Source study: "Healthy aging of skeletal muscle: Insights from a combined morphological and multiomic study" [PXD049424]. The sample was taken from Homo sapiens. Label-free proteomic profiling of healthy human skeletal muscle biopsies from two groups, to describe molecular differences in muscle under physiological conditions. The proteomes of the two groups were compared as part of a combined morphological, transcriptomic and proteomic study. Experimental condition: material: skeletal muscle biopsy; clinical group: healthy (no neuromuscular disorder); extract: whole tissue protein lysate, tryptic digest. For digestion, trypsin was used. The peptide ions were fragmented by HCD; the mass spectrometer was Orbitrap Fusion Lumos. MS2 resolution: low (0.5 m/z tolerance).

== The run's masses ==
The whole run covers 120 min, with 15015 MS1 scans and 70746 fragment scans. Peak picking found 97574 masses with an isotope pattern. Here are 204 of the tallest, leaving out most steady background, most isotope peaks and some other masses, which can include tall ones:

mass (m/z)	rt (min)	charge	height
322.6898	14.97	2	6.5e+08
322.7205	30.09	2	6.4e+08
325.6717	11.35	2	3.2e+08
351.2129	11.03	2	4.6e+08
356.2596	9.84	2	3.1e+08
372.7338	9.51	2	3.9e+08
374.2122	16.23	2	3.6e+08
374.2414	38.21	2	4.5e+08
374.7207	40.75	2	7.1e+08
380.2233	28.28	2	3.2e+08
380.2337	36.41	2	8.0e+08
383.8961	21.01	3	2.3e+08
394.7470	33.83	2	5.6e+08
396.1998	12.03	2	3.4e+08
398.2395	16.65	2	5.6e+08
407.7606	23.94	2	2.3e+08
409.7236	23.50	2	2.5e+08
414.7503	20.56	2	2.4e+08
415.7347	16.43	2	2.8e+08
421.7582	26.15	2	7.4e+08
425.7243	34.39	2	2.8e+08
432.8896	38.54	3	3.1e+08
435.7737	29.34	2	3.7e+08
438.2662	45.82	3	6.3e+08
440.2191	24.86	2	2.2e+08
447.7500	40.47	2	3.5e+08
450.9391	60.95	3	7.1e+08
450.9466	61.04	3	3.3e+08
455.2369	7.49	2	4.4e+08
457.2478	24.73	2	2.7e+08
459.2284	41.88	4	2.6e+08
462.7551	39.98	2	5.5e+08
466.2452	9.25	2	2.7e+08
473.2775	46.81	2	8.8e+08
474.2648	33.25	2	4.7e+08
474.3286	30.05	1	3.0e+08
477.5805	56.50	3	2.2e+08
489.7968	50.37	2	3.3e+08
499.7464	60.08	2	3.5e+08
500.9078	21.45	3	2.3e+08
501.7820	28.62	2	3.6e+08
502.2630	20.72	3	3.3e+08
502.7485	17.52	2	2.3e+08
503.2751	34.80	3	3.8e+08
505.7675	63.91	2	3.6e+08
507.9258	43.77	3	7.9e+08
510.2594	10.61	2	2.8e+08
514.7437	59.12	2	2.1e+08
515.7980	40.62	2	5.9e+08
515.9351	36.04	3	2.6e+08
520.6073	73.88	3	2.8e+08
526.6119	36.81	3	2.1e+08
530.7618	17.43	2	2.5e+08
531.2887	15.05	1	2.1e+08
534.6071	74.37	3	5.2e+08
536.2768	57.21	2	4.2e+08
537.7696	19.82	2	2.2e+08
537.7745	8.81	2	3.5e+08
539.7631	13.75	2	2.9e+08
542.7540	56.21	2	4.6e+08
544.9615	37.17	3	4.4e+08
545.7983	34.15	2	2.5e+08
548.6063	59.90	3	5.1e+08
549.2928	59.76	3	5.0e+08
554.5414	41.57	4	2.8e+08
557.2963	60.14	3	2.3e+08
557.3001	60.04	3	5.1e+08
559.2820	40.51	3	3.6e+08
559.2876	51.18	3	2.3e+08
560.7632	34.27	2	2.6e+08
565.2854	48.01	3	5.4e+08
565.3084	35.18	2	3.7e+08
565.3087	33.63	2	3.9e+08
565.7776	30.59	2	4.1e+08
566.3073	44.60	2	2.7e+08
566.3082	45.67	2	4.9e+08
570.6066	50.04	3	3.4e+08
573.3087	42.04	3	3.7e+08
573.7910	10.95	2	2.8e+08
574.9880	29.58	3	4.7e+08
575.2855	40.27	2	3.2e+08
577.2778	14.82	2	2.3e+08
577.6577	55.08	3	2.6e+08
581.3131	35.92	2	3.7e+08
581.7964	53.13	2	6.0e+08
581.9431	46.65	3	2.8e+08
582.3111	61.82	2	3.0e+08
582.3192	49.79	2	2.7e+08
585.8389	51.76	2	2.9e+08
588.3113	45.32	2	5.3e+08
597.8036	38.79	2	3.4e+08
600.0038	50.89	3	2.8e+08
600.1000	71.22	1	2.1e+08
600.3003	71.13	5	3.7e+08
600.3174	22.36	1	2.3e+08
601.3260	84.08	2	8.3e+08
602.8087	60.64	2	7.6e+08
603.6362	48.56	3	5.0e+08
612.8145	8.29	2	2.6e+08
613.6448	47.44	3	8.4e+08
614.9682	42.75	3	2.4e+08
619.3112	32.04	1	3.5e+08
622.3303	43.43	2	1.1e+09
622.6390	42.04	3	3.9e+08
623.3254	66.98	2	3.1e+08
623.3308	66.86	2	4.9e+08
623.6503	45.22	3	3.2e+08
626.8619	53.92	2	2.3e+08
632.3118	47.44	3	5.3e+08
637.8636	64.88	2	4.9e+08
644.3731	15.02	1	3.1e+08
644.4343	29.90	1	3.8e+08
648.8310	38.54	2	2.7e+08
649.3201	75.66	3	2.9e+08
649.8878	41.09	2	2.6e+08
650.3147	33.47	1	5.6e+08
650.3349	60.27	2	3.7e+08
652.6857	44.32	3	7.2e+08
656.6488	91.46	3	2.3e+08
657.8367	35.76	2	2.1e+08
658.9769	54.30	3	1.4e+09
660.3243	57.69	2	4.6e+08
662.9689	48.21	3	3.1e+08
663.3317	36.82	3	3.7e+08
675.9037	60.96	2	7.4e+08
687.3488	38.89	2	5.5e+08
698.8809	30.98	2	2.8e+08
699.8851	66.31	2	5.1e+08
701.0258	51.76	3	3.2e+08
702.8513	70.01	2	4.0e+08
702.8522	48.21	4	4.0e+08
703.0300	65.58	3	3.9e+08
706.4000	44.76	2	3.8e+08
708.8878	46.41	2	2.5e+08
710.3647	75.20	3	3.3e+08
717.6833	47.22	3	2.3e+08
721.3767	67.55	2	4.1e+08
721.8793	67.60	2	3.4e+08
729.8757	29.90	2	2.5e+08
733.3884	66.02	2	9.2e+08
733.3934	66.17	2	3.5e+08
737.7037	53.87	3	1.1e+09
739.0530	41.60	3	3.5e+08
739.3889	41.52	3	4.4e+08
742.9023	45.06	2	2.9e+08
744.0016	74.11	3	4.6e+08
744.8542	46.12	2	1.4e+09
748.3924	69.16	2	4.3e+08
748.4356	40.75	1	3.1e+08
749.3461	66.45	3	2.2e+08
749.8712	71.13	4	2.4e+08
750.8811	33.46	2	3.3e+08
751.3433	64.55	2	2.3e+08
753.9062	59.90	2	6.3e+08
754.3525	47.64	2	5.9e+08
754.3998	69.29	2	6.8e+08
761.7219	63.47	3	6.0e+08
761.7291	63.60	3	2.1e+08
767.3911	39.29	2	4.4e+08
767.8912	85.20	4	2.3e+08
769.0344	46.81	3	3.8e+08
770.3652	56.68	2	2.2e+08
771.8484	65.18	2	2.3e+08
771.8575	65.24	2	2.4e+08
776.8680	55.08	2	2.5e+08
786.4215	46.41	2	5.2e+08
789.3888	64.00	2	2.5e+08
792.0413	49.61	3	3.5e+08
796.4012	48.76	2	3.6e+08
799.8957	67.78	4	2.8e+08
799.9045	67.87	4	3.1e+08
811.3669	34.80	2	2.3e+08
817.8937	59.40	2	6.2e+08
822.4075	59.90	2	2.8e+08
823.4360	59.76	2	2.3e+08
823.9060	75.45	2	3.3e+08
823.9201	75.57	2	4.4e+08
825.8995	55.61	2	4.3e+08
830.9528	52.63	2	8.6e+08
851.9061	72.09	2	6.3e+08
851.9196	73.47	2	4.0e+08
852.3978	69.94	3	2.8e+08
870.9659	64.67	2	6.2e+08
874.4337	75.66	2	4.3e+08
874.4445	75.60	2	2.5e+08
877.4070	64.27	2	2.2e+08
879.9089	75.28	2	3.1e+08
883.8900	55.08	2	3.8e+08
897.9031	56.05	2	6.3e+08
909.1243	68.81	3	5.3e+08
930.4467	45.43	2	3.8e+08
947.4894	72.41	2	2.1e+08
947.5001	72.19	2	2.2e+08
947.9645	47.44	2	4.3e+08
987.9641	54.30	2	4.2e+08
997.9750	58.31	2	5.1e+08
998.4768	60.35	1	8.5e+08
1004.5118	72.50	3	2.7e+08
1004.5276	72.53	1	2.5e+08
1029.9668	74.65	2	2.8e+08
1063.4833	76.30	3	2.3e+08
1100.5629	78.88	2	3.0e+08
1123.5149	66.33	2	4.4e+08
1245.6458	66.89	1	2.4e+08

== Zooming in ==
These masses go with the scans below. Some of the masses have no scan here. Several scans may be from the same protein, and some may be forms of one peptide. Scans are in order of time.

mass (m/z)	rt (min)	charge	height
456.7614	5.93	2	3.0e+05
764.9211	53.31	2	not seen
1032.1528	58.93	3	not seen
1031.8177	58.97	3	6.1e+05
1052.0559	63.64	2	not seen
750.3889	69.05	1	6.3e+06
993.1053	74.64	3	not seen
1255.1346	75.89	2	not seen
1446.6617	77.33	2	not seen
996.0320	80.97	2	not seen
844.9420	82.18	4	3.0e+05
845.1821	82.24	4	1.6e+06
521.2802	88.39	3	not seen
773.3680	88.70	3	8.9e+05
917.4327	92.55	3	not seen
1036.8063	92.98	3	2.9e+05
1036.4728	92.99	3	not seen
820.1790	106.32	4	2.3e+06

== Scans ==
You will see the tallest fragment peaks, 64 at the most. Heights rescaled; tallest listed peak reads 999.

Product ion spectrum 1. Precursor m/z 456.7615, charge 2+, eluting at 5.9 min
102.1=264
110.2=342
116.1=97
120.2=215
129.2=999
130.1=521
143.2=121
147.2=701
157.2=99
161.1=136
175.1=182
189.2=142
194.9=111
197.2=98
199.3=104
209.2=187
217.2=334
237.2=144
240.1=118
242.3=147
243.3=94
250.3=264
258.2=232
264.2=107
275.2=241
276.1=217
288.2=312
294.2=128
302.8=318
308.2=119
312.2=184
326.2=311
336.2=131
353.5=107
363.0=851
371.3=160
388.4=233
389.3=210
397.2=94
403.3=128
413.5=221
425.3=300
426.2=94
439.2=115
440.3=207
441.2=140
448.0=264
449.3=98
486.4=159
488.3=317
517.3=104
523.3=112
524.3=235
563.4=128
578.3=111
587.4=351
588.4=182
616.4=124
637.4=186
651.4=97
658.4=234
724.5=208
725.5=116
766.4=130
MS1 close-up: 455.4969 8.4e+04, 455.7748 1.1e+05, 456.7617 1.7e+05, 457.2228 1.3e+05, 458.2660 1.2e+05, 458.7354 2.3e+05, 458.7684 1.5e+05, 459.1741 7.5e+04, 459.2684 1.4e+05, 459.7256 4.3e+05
Best match: STHVVLEK - secure, 99%
Ion assignments: 147.2: y1, 389.3: y3, 488.3: y4, 587.4: y5, 294.2: y5++, 724.5: y6, 363.0: y6++, 413.5: y7++, 189.2: b2, 326.2: b3, 425.3: b4, 524.3: b5, 637.4: b6, 766.4: b7, 129.2: y1-H2O, 258.2: y2-H2O, 308.2: b3-H2O, 161.1: a2, 448.0: precursor-H2O++, 110.2: immonium H, 426.2: b4 M+1, 588.4: y5 M+1, 725.5: y6 M+1

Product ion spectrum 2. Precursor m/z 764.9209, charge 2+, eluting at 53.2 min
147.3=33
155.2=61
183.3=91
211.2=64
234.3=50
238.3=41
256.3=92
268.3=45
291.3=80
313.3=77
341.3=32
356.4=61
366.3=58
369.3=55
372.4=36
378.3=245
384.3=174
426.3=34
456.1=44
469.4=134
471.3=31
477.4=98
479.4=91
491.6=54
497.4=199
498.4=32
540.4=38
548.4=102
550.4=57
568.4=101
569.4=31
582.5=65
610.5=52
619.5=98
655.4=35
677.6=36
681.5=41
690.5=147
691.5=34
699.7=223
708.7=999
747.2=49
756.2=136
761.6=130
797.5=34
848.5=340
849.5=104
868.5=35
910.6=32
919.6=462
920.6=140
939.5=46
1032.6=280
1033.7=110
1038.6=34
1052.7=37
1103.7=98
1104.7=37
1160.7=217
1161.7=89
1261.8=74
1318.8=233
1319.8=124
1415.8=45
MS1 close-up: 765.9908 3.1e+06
Best match: IPGTGALASAAAAVSGSK - secure, 99%
Ion assignments: 147.3: y1, 234.3: y2, 291.3: y3, 378.3: y4, 477.4: y5, 548.4: y6, 619.5: y7, 690.5: y8, 761.6: y9, 848.5: y10, 919.6: y11, 1032.6: y12, 1103.7: y13, 1160.7: y14, 1261.8: y15, 1318.8: y16, 1415.8: y17, 708.7: y17++, 211.2: b2, 268.3: b3, 369.3: b4, 426.3: b5, 497.4: b6, 610.5: b7, 681.5: b8, 910.6: b11, 1052.7: b13, 372.4: y9-H2O++, 479.4: b6-H2O, 183.3: a2, 341.3: a4, 469.4: a6, 582.5: a7, 756.2: precursor-H2O++, 498.4: b6 M+1, 691.5: y8 M+1, 849.5: y10 M+1, 920.6: y11 M+1, 1033.7: y12 M+1, 1104.7: y13 M+1, 1161.7: y14 M+1, 1319.8: y16 M+1

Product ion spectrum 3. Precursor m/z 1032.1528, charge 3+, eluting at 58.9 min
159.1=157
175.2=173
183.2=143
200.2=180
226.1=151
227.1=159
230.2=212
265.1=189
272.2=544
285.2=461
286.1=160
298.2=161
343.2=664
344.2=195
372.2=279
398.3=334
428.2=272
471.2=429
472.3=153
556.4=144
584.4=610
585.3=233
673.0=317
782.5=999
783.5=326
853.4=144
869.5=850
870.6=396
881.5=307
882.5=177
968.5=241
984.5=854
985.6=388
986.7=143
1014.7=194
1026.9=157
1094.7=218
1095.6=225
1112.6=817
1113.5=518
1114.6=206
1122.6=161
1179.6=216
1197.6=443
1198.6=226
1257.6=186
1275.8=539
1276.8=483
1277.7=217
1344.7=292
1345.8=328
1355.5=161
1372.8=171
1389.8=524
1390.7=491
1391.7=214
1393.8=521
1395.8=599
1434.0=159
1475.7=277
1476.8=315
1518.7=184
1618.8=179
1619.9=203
Best match: FHLGEPEASTQFMTQNYQDSPTLQAPR picked at isotope +1 - favoured, 80% / FHLGEPEASTQFMTQN[Deamidated]YQDSPTLQAPR - outside chance, 5%
Ion assignments, assuming the first: 175.2: y1, 272.2: y2, 343.2: y3, 471.2: y4, 782.5: y7, 869.5: y8, 984.5: y9, 1112.6: y10, 1275.8: y11, 1389.8: y12, 1618.8: y14, 285.2: b2, 398.3: b3, 881.5: b8, 968.5: b9, 1197.6: b11, 1344.7: b12, 673.0: b12++, 1475.7: b13, 1094.7: y10-H2O, 1095.6: y10-NH3, 1257.6: y11-H2O, 1372.8: y12-NH3, 1179.6: b11-H2O, 584.4: y5 or b5, 472.3: y4 M+1, 783.5: y7 M+1, 870.6: y8 M+1, 882.5: b8 M+1, 985.6: y9 M+1, 1113.5: y10 M+1, 1198.6: b11 M+1, 1276.8: y11 M+1, 1390.7: y12 M+1, 1476.8: b13 M+1, 1619.9: y14 M+1

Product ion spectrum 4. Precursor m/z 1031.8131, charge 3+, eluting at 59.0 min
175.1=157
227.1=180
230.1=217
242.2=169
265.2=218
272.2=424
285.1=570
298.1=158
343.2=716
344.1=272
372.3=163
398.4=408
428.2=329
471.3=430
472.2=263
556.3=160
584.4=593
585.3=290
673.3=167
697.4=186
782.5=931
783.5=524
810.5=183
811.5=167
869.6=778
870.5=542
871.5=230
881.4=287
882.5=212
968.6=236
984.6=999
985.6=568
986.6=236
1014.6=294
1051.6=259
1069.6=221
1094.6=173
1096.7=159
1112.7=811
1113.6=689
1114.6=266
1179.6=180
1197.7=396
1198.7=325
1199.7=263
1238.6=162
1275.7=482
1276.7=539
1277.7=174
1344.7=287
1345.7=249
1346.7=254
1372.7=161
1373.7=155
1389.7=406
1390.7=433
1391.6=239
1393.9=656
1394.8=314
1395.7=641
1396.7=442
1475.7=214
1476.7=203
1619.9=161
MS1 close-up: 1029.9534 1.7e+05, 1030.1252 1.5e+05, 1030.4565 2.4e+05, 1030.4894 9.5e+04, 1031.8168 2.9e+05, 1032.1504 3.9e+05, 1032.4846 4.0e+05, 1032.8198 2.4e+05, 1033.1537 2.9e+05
Best match: FHLGEPEASTQFMTQNYQDSPTLQAPR - secure, 99%
Ion assignments: 175.1: y1, 272.2: y2, 343.2: y3, 471.3: y4, 584.4: y5, 782.5: y7, 869.6: y8, 984.6: y9, 1112.7: y10, 1275.7: y11, 1389.7: y12, 285.1: b2, 398.4: b3, 881.4: b8, 968.6: b9, 1069.6: b10, 1197.7: b11, 1344.7: b12, 1475.7: b13, 1094.6: y10-H2O, 1372.7: y12-NH3, 1051.6: b10-H2O, 1179.6: b11-H2O, 556.3: a5, 585.3: y5 M+1, 783.5: y7 M+1, 870.5: y8 M+1, 985.6: y9 M+1, 1113.6: y10 M+1, 1198.7: b11 M+1, 1345.7: b12 M+1, 1373.7: y12-NH3 M+1, 1390.7: y12 M+1, 1476.7: b13 M+1

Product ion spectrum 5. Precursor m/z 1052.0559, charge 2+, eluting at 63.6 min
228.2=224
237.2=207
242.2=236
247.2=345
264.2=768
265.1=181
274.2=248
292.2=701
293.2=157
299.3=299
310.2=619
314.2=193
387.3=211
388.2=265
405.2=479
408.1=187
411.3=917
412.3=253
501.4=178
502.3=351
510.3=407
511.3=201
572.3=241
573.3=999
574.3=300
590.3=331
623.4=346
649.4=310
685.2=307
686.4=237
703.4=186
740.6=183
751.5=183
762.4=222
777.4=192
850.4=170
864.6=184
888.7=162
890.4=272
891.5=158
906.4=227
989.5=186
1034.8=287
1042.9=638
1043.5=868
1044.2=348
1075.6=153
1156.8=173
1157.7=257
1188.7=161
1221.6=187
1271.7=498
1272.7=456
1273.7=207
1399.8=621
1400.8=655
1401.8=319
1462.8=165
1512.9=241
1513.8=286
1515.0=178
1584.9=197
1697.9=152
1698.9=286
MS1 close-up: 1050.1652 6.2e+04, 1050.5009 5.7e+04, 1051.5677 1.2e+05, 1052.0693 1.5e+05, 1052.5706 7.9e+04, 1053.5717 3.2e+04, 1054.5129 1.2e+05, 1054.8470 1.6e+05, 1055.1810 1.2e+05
Best match: none found

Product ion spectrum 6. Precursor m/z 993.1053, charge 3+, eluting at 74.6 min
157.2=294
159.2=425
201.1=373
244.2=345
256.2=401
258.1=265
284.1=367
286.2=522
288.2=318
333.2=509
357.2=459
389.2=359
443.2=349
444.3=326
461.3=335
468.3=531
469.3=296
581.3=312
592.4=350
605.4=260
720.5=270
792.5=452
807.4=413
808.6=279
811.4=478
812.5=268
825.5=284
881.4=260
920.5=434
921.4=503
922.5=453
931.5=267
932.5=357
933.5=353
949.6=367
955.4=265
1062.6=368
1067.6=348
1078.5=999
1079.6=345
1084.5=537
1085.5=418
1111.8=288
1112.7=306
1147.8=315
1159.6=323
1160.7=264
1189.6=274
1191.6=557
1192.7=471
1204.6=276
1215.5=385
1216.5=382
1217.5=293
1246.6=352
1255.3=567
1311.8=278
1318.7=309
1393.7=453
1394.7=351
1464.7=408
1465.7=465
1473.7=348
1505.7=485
Best match: RVPDITECKEEDIMCMYEAEMQWK - secure, 99%
Ion assignments: 333.2: y2, 461.3: y3, 592.4: y4, 792.5: y6, 921.4: y7, 1084.5: y8, 1215.5: y9, 1318.7: y10, 256.2: b2, 468.3: b4, 581.3: b5, 811.4: b7, 159.2: immonium W, 812.5: b7 M+1, 1085.5: y8 M+1

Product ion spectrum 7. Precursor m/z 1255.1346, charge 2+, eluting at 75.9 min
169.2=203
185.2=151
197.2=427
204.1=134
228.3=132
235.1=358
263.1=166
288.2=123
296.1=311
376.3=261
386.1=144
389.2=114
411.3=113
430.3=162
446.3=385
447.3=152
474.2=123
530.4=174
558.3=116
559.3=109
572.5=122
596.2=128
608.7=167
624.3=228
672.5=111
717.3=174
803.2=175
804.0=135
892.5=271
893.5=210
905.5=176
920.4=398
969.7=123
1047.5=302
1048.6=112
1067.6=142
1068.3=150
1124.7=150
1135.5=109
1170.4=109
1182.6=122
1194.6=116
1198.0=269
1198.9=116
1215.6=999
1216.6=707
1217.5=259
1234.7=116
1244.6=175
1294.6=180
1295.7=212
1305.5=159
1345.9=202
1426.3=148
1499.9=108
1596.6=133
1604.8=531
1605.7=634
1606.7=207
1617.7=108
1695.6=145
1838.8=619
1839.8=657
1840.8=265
Best match: DFLPVVPHPYEPPEPSFDTVAR - probable, 90%
Ion assignments: 446.3: y4, 892.5: y8, 1215.6: y11, 1604.8: y14, 803.2: y14++, 1838.8: y16, 920.4: y16++, 969.7: y17++, 1067.6: y19++, 263.1: b2, 376.3: b3, 905.5: b8, 1294.6: b11, 1617.7: b14, 235.1: a2, 447.3: y4 M+1, 1216.6: y11 M+1, 1605.7: y14 M+1, 1839.8: y16 M+1

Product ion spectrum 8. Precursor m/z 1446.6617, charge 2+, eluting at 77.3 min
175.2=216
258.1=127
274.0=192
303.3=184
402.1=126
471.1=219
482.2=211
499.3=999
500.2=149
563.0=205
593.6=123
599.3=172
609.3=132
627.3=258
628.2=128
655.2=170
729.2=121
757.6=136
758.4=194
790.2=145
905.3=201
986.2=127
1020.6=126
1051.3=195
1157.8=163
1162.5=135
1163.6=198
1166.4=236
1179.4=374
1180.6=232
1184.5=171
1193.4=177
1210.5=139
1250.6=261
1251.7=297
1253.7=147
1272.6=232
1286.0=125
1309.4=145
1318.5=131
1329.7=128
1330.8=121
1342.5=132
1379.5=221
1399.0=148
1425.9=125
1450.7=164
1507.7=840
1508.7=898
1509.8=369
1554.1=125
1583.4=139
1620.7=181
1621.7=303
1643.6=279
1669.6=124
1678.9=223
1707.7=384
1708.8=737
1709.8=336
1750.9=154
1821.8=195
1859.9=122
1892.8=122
Best match: AGGAESGPEEDALSLGAEAC[Carbamidomethyl]NFMQPVGAR picked at isotope +1 - probable, 85% / AGGAESGPEEDALSLGAEAC[Carbamidomethyl]N[Deamidated]FMQPVGAR - outside chance, 15%
The 1 Da shift has two readings: isotope or deamidation.
Ion assignments, assuming the first: 175.2: y1, 303.3: y3, 402.1: y4, 499.3: y5, 758.4: y7, 905.3: y8, 1179.4: y10, 1250.6: y11, 1379.5: y12, 1450.7: y13, 1507.7: y14, 1620.7: y15, 1707.7: y16, 1253.7: y24++, 1184.5: b13, 482.2: y5-NH3, 1162.5: y10-NH3, 1166.4: b13-H2O, 599.3: a8, 609.3: y6-H2O or b8-H2O, 627.3: y6 or b8, 500.2: y5 M+1, 1180.6: y10 M+1, 1508.7: y14 M+1

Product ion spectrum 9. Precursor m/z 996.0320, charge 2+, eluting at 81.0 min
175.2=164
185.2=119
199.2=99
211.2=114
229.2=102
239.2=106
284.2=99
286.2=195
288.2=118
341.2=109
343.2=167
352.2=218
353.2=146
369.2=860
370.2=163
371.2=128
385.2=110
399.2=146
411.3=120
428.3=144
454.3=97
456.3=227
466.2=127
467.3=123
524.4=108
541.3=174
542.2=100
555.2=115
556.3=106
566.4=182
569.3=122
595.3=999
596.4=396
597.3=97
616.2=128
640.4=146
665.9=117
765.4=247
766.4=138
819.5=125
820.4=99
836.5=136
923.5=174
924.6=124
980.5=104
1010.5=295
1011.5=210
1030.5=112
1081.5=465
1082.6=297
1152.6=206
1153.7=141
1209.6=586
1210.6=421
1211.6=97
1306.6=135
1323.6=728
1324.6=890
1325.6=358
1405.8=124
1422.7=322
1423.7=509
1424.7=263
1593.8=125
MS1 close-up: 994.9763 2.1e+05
Best match: GLLDGLVNGAASSAGIPEPPR - secure, 99%
Ion assignments: 175.2: y1, 369.2: y3, 595.3: y5, 836.5: y8, 923.5: y9, 1010.5: y10, 1081.5: y11, 1152.6: y12, 1209.6: y13, 1323.6: y14, 1422.7: y15, 284.2: b3, 399.2: b4, 456.3: b5, 569.3: b6, 352.2: y3-NH3, 819.5: y8-NH3, 1306.6: y14-NH3, 428.3: a5, 640.4: a7, 541.3: a6 or y11++, 765.4: y7 or b8-NH3, 370.2: y3 M+1, 596.4: y5 M+1, 924.6: y9 M+1, 1011.5: y10 M+1, 1082.6: y11 M+1, 1153.7: y12 M+1, 1210.6: y13 M+1

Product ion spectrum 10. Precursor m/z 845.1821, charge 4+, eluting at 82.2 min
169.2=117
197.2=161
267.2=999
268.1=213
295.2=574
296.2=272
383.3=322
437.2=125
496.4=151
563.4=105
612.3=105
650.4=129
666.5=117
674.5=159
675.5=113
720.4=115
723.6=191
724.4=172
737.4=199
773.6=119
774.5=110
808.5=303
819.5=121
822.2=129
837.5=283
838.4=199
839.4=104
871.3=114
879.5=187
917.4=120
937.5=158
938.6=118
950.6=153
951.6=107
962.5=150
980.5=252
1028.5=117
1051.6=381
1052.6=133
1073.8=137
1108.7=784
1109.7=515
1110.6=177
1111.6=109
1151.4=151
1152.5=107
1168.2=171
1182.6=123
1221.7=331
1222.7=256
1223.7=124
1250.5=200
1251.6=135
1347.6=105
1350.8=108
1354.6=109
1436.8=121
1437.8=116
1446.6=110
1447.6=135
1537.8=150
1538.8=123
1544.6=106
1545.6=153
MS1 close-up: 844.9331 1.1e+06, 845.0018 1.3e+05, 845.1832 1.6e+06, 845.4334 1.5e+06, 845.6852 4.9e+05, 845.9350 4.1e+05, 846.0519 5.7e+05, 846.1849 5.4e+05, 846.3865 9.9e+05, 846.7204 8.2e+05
Best match: FFVDGQWVHDPSEPVVTSQLGTINN[Deamidated]LIHVK - uncertain, 45% / FFVDGQWVHDPSEPVVTSQLGTIN[Deamidated]NLIHVK - uncertain, 45% / FFVDGQWVHDPSEPVVTSQ[Deamidated]LGTINNLIHVK - outside chance, 5%
The site of the modification is ambiguous.
Ion assignments, assuming the first: 383.3: y3, 496.4: y4, 724.4: y6, 951.6: y8, 1052.6: y9, 1109.7: y10, 1222.7: y11, 1350.8: y12, 1538.8: y14, 819.5: y15++, 917.4: y17++, 295.2: b2, 1544.6: b13, 871.3: b15++, 267.2: a2, 612.3: y17+++ or y11++, 1110.6: y10 M+1, 1223.7: y11 M+1

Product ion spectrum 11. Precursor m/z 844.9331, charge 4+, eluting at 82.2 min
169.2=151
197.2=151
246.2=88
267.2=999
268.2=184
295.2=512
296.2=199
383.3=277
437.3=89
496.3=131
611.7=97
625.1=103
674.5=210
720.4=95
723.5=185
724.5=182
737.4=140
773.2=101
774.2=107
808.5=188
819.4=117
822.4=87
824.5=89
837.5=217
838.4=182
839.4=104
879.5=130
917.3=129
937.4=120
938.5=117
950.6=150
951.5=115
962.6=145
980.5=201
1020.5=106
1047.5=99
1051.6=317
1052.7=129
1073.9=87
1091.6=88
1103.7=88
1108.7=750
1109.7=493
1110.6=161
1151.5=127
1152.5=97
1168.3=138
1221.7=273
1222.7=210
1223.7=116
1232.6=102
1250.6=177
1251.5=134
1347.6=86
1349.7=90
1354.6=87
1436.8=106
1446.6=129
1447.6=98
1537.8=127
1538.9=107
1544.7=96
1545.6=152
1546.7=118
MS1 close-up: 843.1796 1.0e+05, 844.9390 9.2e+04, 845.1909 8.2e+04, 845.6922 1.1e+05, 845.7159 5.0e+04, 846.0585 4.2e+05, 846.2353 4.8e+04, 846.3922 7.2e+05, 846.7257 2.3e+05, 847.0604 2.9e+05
Best match: FFVDGQWVHDPSEPVVTSQLGTINNLIHVK - probable, 90%
Ion assignments: 246.2: y2, 383.3: y3, 496.3: y4, 723.5: y6, 837.5: y7, 950.6: y8, 1051.6: y9, 1108.7: y10, 1221.7: y11, 1349.7: y12, 1436.8: y13, 1537.8: y14, 917.3: y17++, 1073.9: y20++, 295.2: b2, 1544.7: b13, 267.2: a2, 611.7: y11++ or y17+++, 819.4: y15++ or y7-H2O, 951.5: y8 M+1, 1052.7: y9 M+1, 1109.7: y10 M+1, 1222.7: y11 M+1, 1538.9: y14 M+1

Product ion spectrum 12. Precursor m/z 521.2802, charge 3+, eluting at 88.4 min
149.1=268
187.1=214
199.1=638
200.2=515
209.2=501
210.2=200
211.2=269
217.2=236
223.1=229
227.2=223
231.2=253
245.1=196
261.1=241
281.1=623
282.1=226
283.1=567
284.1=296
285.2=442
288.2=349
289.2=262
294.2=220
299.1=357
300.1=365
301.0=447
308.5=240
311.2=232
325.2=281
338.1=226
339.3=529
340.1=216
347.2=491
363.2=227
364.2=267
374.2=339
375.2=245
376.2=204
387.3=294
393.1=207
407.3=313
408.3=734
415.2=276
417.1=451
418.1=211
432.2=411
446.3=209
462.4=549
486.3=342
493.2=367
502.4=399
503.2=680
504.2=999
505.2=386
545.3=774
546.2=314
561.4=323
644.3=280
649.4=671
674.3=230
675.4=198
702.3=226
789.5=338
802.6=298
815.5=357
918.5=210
Best match: HFFLVEDLVDSLK - secure, 99%
Ion assignments: 347.2: y3, 462.4: y4, 561.4: y5, 674.3: y6, 789.5: y7, 918.5: y8, 285.2: b2, 432.2: b3, 545.3: b4, 644.3: b5, 387.3: b6++, 546.2: b4 M+1

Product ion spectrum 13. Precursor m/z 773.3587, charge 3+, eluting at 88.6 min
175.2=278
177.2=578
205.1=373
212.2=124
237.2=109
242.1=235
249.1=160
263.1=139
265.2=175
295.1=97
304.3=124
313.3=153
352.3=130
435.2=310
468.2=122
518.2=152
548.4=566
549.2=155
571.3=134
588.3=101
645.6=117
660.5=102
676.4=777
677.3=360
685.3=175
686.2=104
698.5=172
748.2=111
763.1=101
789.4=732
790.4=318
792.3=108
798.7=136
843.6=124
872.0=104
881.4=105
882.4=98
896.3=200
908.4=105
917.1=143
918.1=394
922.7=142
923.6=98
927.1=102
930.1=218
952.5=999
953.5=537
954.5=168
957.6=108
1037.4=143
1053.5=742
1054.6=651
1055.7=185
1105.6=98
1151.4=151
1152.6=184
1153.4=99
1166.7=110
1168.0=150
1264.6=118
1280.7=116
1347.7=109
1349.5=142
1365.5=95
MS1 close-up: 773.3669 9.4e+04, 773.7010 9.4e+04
Best match: GFFDPNTEENLTYLQLMER picked at isotope +1 - outside chance, 35% / GFFDPNTEEN[Deamidated]LTYLQLMER - outside chance, 30% / GFFDPNTEENLTYLQ[Deamidated]LMER - outside chance, 10% / GFFDPN[Deamidated]TEENLTYLQLMER - outside chance, 5%
Ion assignments, assuming the first: 175.2: y1, 304.3: y2, 435.2: y3, 548.4: y4, 676.4: y5, 789.4: y6, 952.5: y7, 1053.5: y8, 1166.7: y9, 1280.7: y10, 205.1: b2, 352.3: b3, 908.4: b8, 1037.4: b9, 1151.4: b10, 1264.6: b11, 1365.5: b12, 917.1: y15-H2O++, 177.2: a2, 549.2: y4 M+1, 677.3: y5 M+1, 790.4: y6 M+1, 953.5: y7 M+1

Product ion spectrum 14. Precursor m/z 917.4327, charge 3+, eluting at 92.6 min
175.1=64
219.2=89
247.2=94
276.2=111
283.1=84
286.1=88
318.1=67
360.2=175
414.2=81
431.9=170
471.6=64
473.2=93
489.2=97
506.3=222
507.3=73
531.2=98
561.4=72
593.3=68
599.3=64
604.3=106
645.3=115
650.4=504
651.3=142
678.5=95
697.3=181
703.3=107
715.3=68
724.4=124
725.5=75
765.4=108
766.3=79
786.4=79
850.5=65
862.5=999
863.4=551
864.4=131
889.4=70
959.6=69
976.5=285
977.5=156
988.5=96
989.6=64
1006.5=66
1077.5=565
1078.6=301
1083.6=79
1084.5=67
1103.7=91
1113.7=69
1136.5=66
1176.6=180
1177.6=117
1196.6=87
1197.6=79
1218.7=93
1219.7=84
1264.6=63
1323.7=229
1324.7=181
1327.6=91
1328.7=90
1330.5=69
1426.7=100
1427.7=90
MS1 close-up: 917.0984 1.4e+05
Best match: YFKPGMPFDLMVFVTN[Deamidated]PDGSPAYR - outside chance, 30% / YFKPGMPFDLMVFVTNPDGSPAYR picked at isotope +1 - outside chance, 25%
The 1 Da shift has two readings: isotope or deamidation.
Ion assignments, assuming the first: 175.1: y1, 506.3: y4, 650.4: y6, 765.4: y7, 862.5: y8, 431.9: y8++, 1078.6: y10, 1177.6: y11, 724.4: b6, 1083.6: b9, 1196.6: b10, 1327.6: b11, 1426.7: b12, 959.6: y9-H2O, 703.3: y13-H2O++, 283.1: a2, 489.2: y9++ or y4-NH3, 507.3: y4 M+1, 651.3: y6 M+1, 725.5: b6 M+1, 863.4: y8 M+1, 1084.5: b9 M+1, 1197.6: b10 M+1, 1328.7: b11 M+1, 1427.7: b12 M+1

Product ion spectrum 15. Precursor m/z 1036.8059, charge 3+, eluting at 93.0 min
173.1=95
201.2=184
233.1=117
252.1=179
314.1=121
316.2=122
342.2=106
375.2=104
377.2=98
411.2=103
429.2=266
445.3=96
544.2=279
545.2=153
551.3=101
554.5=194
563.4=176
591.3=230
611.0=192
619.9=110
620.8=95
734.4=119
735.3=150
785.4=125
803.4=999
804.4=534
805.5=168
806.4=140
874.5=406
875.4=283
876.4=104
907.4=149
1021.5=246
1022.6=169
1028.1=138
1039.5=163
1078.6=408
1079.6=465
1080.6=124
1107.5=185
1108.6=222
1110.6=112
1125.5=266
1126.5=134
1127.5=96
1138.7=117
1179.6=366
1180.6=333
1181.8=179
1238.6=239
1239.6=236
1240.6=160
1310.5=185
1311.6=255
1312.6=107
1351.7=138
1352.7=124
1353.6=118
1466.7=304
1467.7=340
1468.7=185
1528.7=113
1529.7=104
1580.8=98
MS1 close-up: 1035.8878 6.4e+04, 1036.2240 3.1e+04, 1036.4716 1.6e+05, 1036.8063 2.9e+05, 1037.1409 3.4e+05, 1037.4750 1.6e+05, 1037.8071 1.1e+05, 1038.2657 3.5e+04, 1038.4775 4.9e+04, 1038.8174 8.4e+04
Best match: YRGDQDATMSILDISMMTGFAPDTDDLK picked at isotope +1 - probable, 85%
Ion assignments: 375.2: y3, 591.3: y5, 803.4: y7, 874.5: y8, 1021.5: y9, 1078.6: y10, 1179.6: y11, 1310.5: y12, 1528.7: y14, 377.2: b3, 735.3: b6, 907.4: b8, 1125.5: b10, 563.4: b10++, 1238.6: b11, 619.9: b11++, 1351.7: b12, 1466.7: b13, 785.4: y7-H2O, 1107.5: b10-H2O, 1108.6: b20-H2O++ or b10-NH3, 804.4: y7 M+1, 875.4: y8 M+1, 1022.6: y9 M+1, 1126.5: b10 M+1, 1180.6: y11 M+1, 1352.7: b12 M+1, 1467.7: b13 M+1, 1529.7: y14 M+1

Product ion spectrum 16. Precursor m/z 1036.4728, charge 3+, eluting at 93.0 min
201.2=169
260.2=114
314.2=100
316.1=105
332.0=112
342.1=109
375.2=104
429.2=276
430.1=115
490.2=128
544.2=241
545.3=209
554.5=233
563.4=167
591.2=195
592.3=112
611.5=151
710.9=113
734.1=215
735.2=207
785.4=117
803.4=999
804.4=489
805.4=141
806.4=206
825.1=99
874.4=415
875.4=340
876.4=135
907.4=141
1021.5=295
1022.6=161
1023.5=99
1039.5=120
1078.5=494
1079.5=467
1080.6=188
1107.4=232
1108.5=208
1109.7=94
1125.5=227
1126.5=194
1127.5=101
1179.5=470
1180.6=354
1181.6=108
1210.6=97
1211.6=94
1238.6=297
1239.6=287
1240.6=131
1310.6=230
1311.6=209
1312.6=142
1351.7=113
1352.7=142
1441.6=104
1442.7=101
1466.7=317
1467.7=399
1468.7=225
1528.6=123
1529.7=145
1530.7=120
Best match: YRGDQDATMSILDISMMTGFAPDTDDLK - secure, 99%
Ion assignments: 260.2: y2, 375.2: y3, 490.2: y4, 591.2: y5, 803.4: y7, 874.4: y8, 1021.5: y9, 1078.5: y10, 1179.5: y11, 1310.6: y12, 1441.6: y13, 1528.6: y14, 806.4: b7, 907.4: b8, 1125.5: b10, 563.4: b10++, 1238.6: b11, 1351.7: b12, 1466.7: b13, 734.1: b13++, 785.4: y7-H2O, 1107.4: b10-H2O, 825.1: b15-H2O++, 1210.6: a11, 804.4: y7 M+1, 1022.6: y9 M+1, 1126.5: b10 M+1, 1180.6: y11 M+1, 1239.6: b11 M+1, 1311.6: y12 M+1, 1442.7: y13 M+1, 1529.7: y14 M+1

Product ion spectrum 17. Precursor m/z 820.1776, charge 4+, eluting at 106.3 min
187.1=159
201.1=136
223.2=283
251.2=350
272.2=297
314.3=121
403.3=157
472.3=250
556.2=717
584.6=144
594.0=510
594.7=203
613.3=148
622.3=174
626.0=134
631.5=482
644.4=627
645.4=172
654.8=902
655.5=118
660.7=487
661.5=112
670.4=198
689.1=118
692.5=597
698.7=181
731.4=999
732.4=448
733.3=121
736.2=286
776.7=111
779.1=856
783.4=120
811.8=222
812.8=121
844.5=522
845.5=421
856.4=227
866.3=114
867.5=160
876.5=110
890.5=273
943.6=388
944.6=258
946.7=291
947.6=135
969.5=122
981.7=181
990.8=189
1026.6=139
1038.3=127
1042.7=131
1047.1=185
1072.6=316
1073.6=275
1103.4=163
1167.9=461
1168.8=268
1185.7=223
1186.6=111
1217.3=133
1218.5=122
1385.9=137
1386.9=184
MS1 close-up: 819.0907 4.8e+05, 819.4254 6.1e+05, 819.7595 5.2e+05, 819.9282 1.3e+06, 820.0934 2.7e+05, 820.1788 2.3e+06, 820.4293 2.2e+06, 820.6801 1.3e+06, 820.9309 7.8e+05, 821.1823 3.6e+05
Best match: HISDLYEDLRDGHN[Deamidated]LISLLEVLSGDSLPR - uncertain, 60% / HISDLYEDLR[Deamidated]DGHNLISLLEVLSGDSLPR - outside chance, 15%
The site of the modification is ambiguous.
Ion assignments, assuming the first: 272.2: y2, 472.3: y4, 644.4: y6, 731.4: y7, 844.5: y8, 943.6: y9, 1072.6: y10, 1185.7: y11, 1385.9: y13, 251.2: b2, 776.7: b13++, 890.5: b15++, 990.8: b17++, 660.7: b17+++, 1047.1: b18++, 1167.9: b20++, 779.1: b20+++, 981.7: b17-H2O++, 1038.3: b18-H2O++, 223.2: a2, 645.4: y6 M+1, 732.4: y7 M+1, 944.6: y9 M+1, 1186.6: y11 M+1

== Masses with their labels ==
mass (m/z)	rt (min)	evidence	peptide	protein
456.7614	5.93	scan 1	STHVVLEK	PROB1
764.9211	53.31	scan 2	IPGTGALASAAAAVSGSK	RTN2
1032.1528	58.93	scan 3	FHLGEPEASTQFMTQNYQDSPTLQAPR picked at isotope +1 (modification uncertain)	PEBP4
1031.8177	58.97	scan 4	FHLGEPEASTQFMTQNYQDSPTLQAPR	PEBP4
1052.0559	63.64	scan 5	unassigned	-
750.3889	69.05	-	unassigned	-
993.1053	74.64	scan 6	RVPDITECKEEDIMCMYEAEMQWK	NDUFB10
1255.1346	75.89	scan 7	DFLPVVPHPYEPPEPSFDTVAR	PROB1
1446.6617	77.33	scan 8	AGGAESGPEEDALSLGAEAC[Carbamidomethyl]NFMQPVGAR picked at isotope +1	SYNPO2L
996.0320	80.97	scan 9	GLLDGLVNGAASSAGIPEPPR	SYNPO2L
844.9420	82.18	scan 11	FFVDGQWVHDPSEPVVTSQLGTINNLIHVK	PRKAB2
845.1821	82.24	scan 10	FFVDGQWVHDPSEPVVTSQLGTINN[Deamidated]LIHVK (site uncertain)	PRKAB2
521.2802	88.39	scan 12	HFFLVEDLVDSLK	RTN2
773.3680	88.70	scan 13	GFFDPNTEENLTYLQLMER picked at isotope +1 (modification uncertain)	PLEC
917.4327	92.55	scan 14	YFKPGMPFDLMVFVTN[Deamidated]PDGSPAYR (only a guess)	C3, if the peptide is right
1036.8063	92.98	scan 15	YRGDQDATMSILDISMMTGFAPDTDDLK picked at isotope +1	C3
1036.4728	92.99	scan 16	YRGDQDATMSILDISMMTGFAPDTDDLK	C3
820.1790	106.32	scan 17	HISDLYEDLRDGHN[Deamidated]LISLLEVLSGDSLPR (uncertain)	PLEC, if the peptide is right

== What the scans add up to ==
- Scans 1 and 7: 2 peptides of Proline-rich basic protein 1 (PROB1, E7EW31). These scans cover residues 287-294 and 686-707 of its 1015 residues.
- Scans 2 and 12: 2 peptides of Reticulon-2 (RTN2, O75298). These scans cover residues 448-460 and 524-541 of its 545 residues.
- Scans 8 and 9: 2 peptides of Synaptopodin 2-like protein (SYNPO2L, Q9H987). These scans cover residues 665-693 and 733-753 of its 977 residues.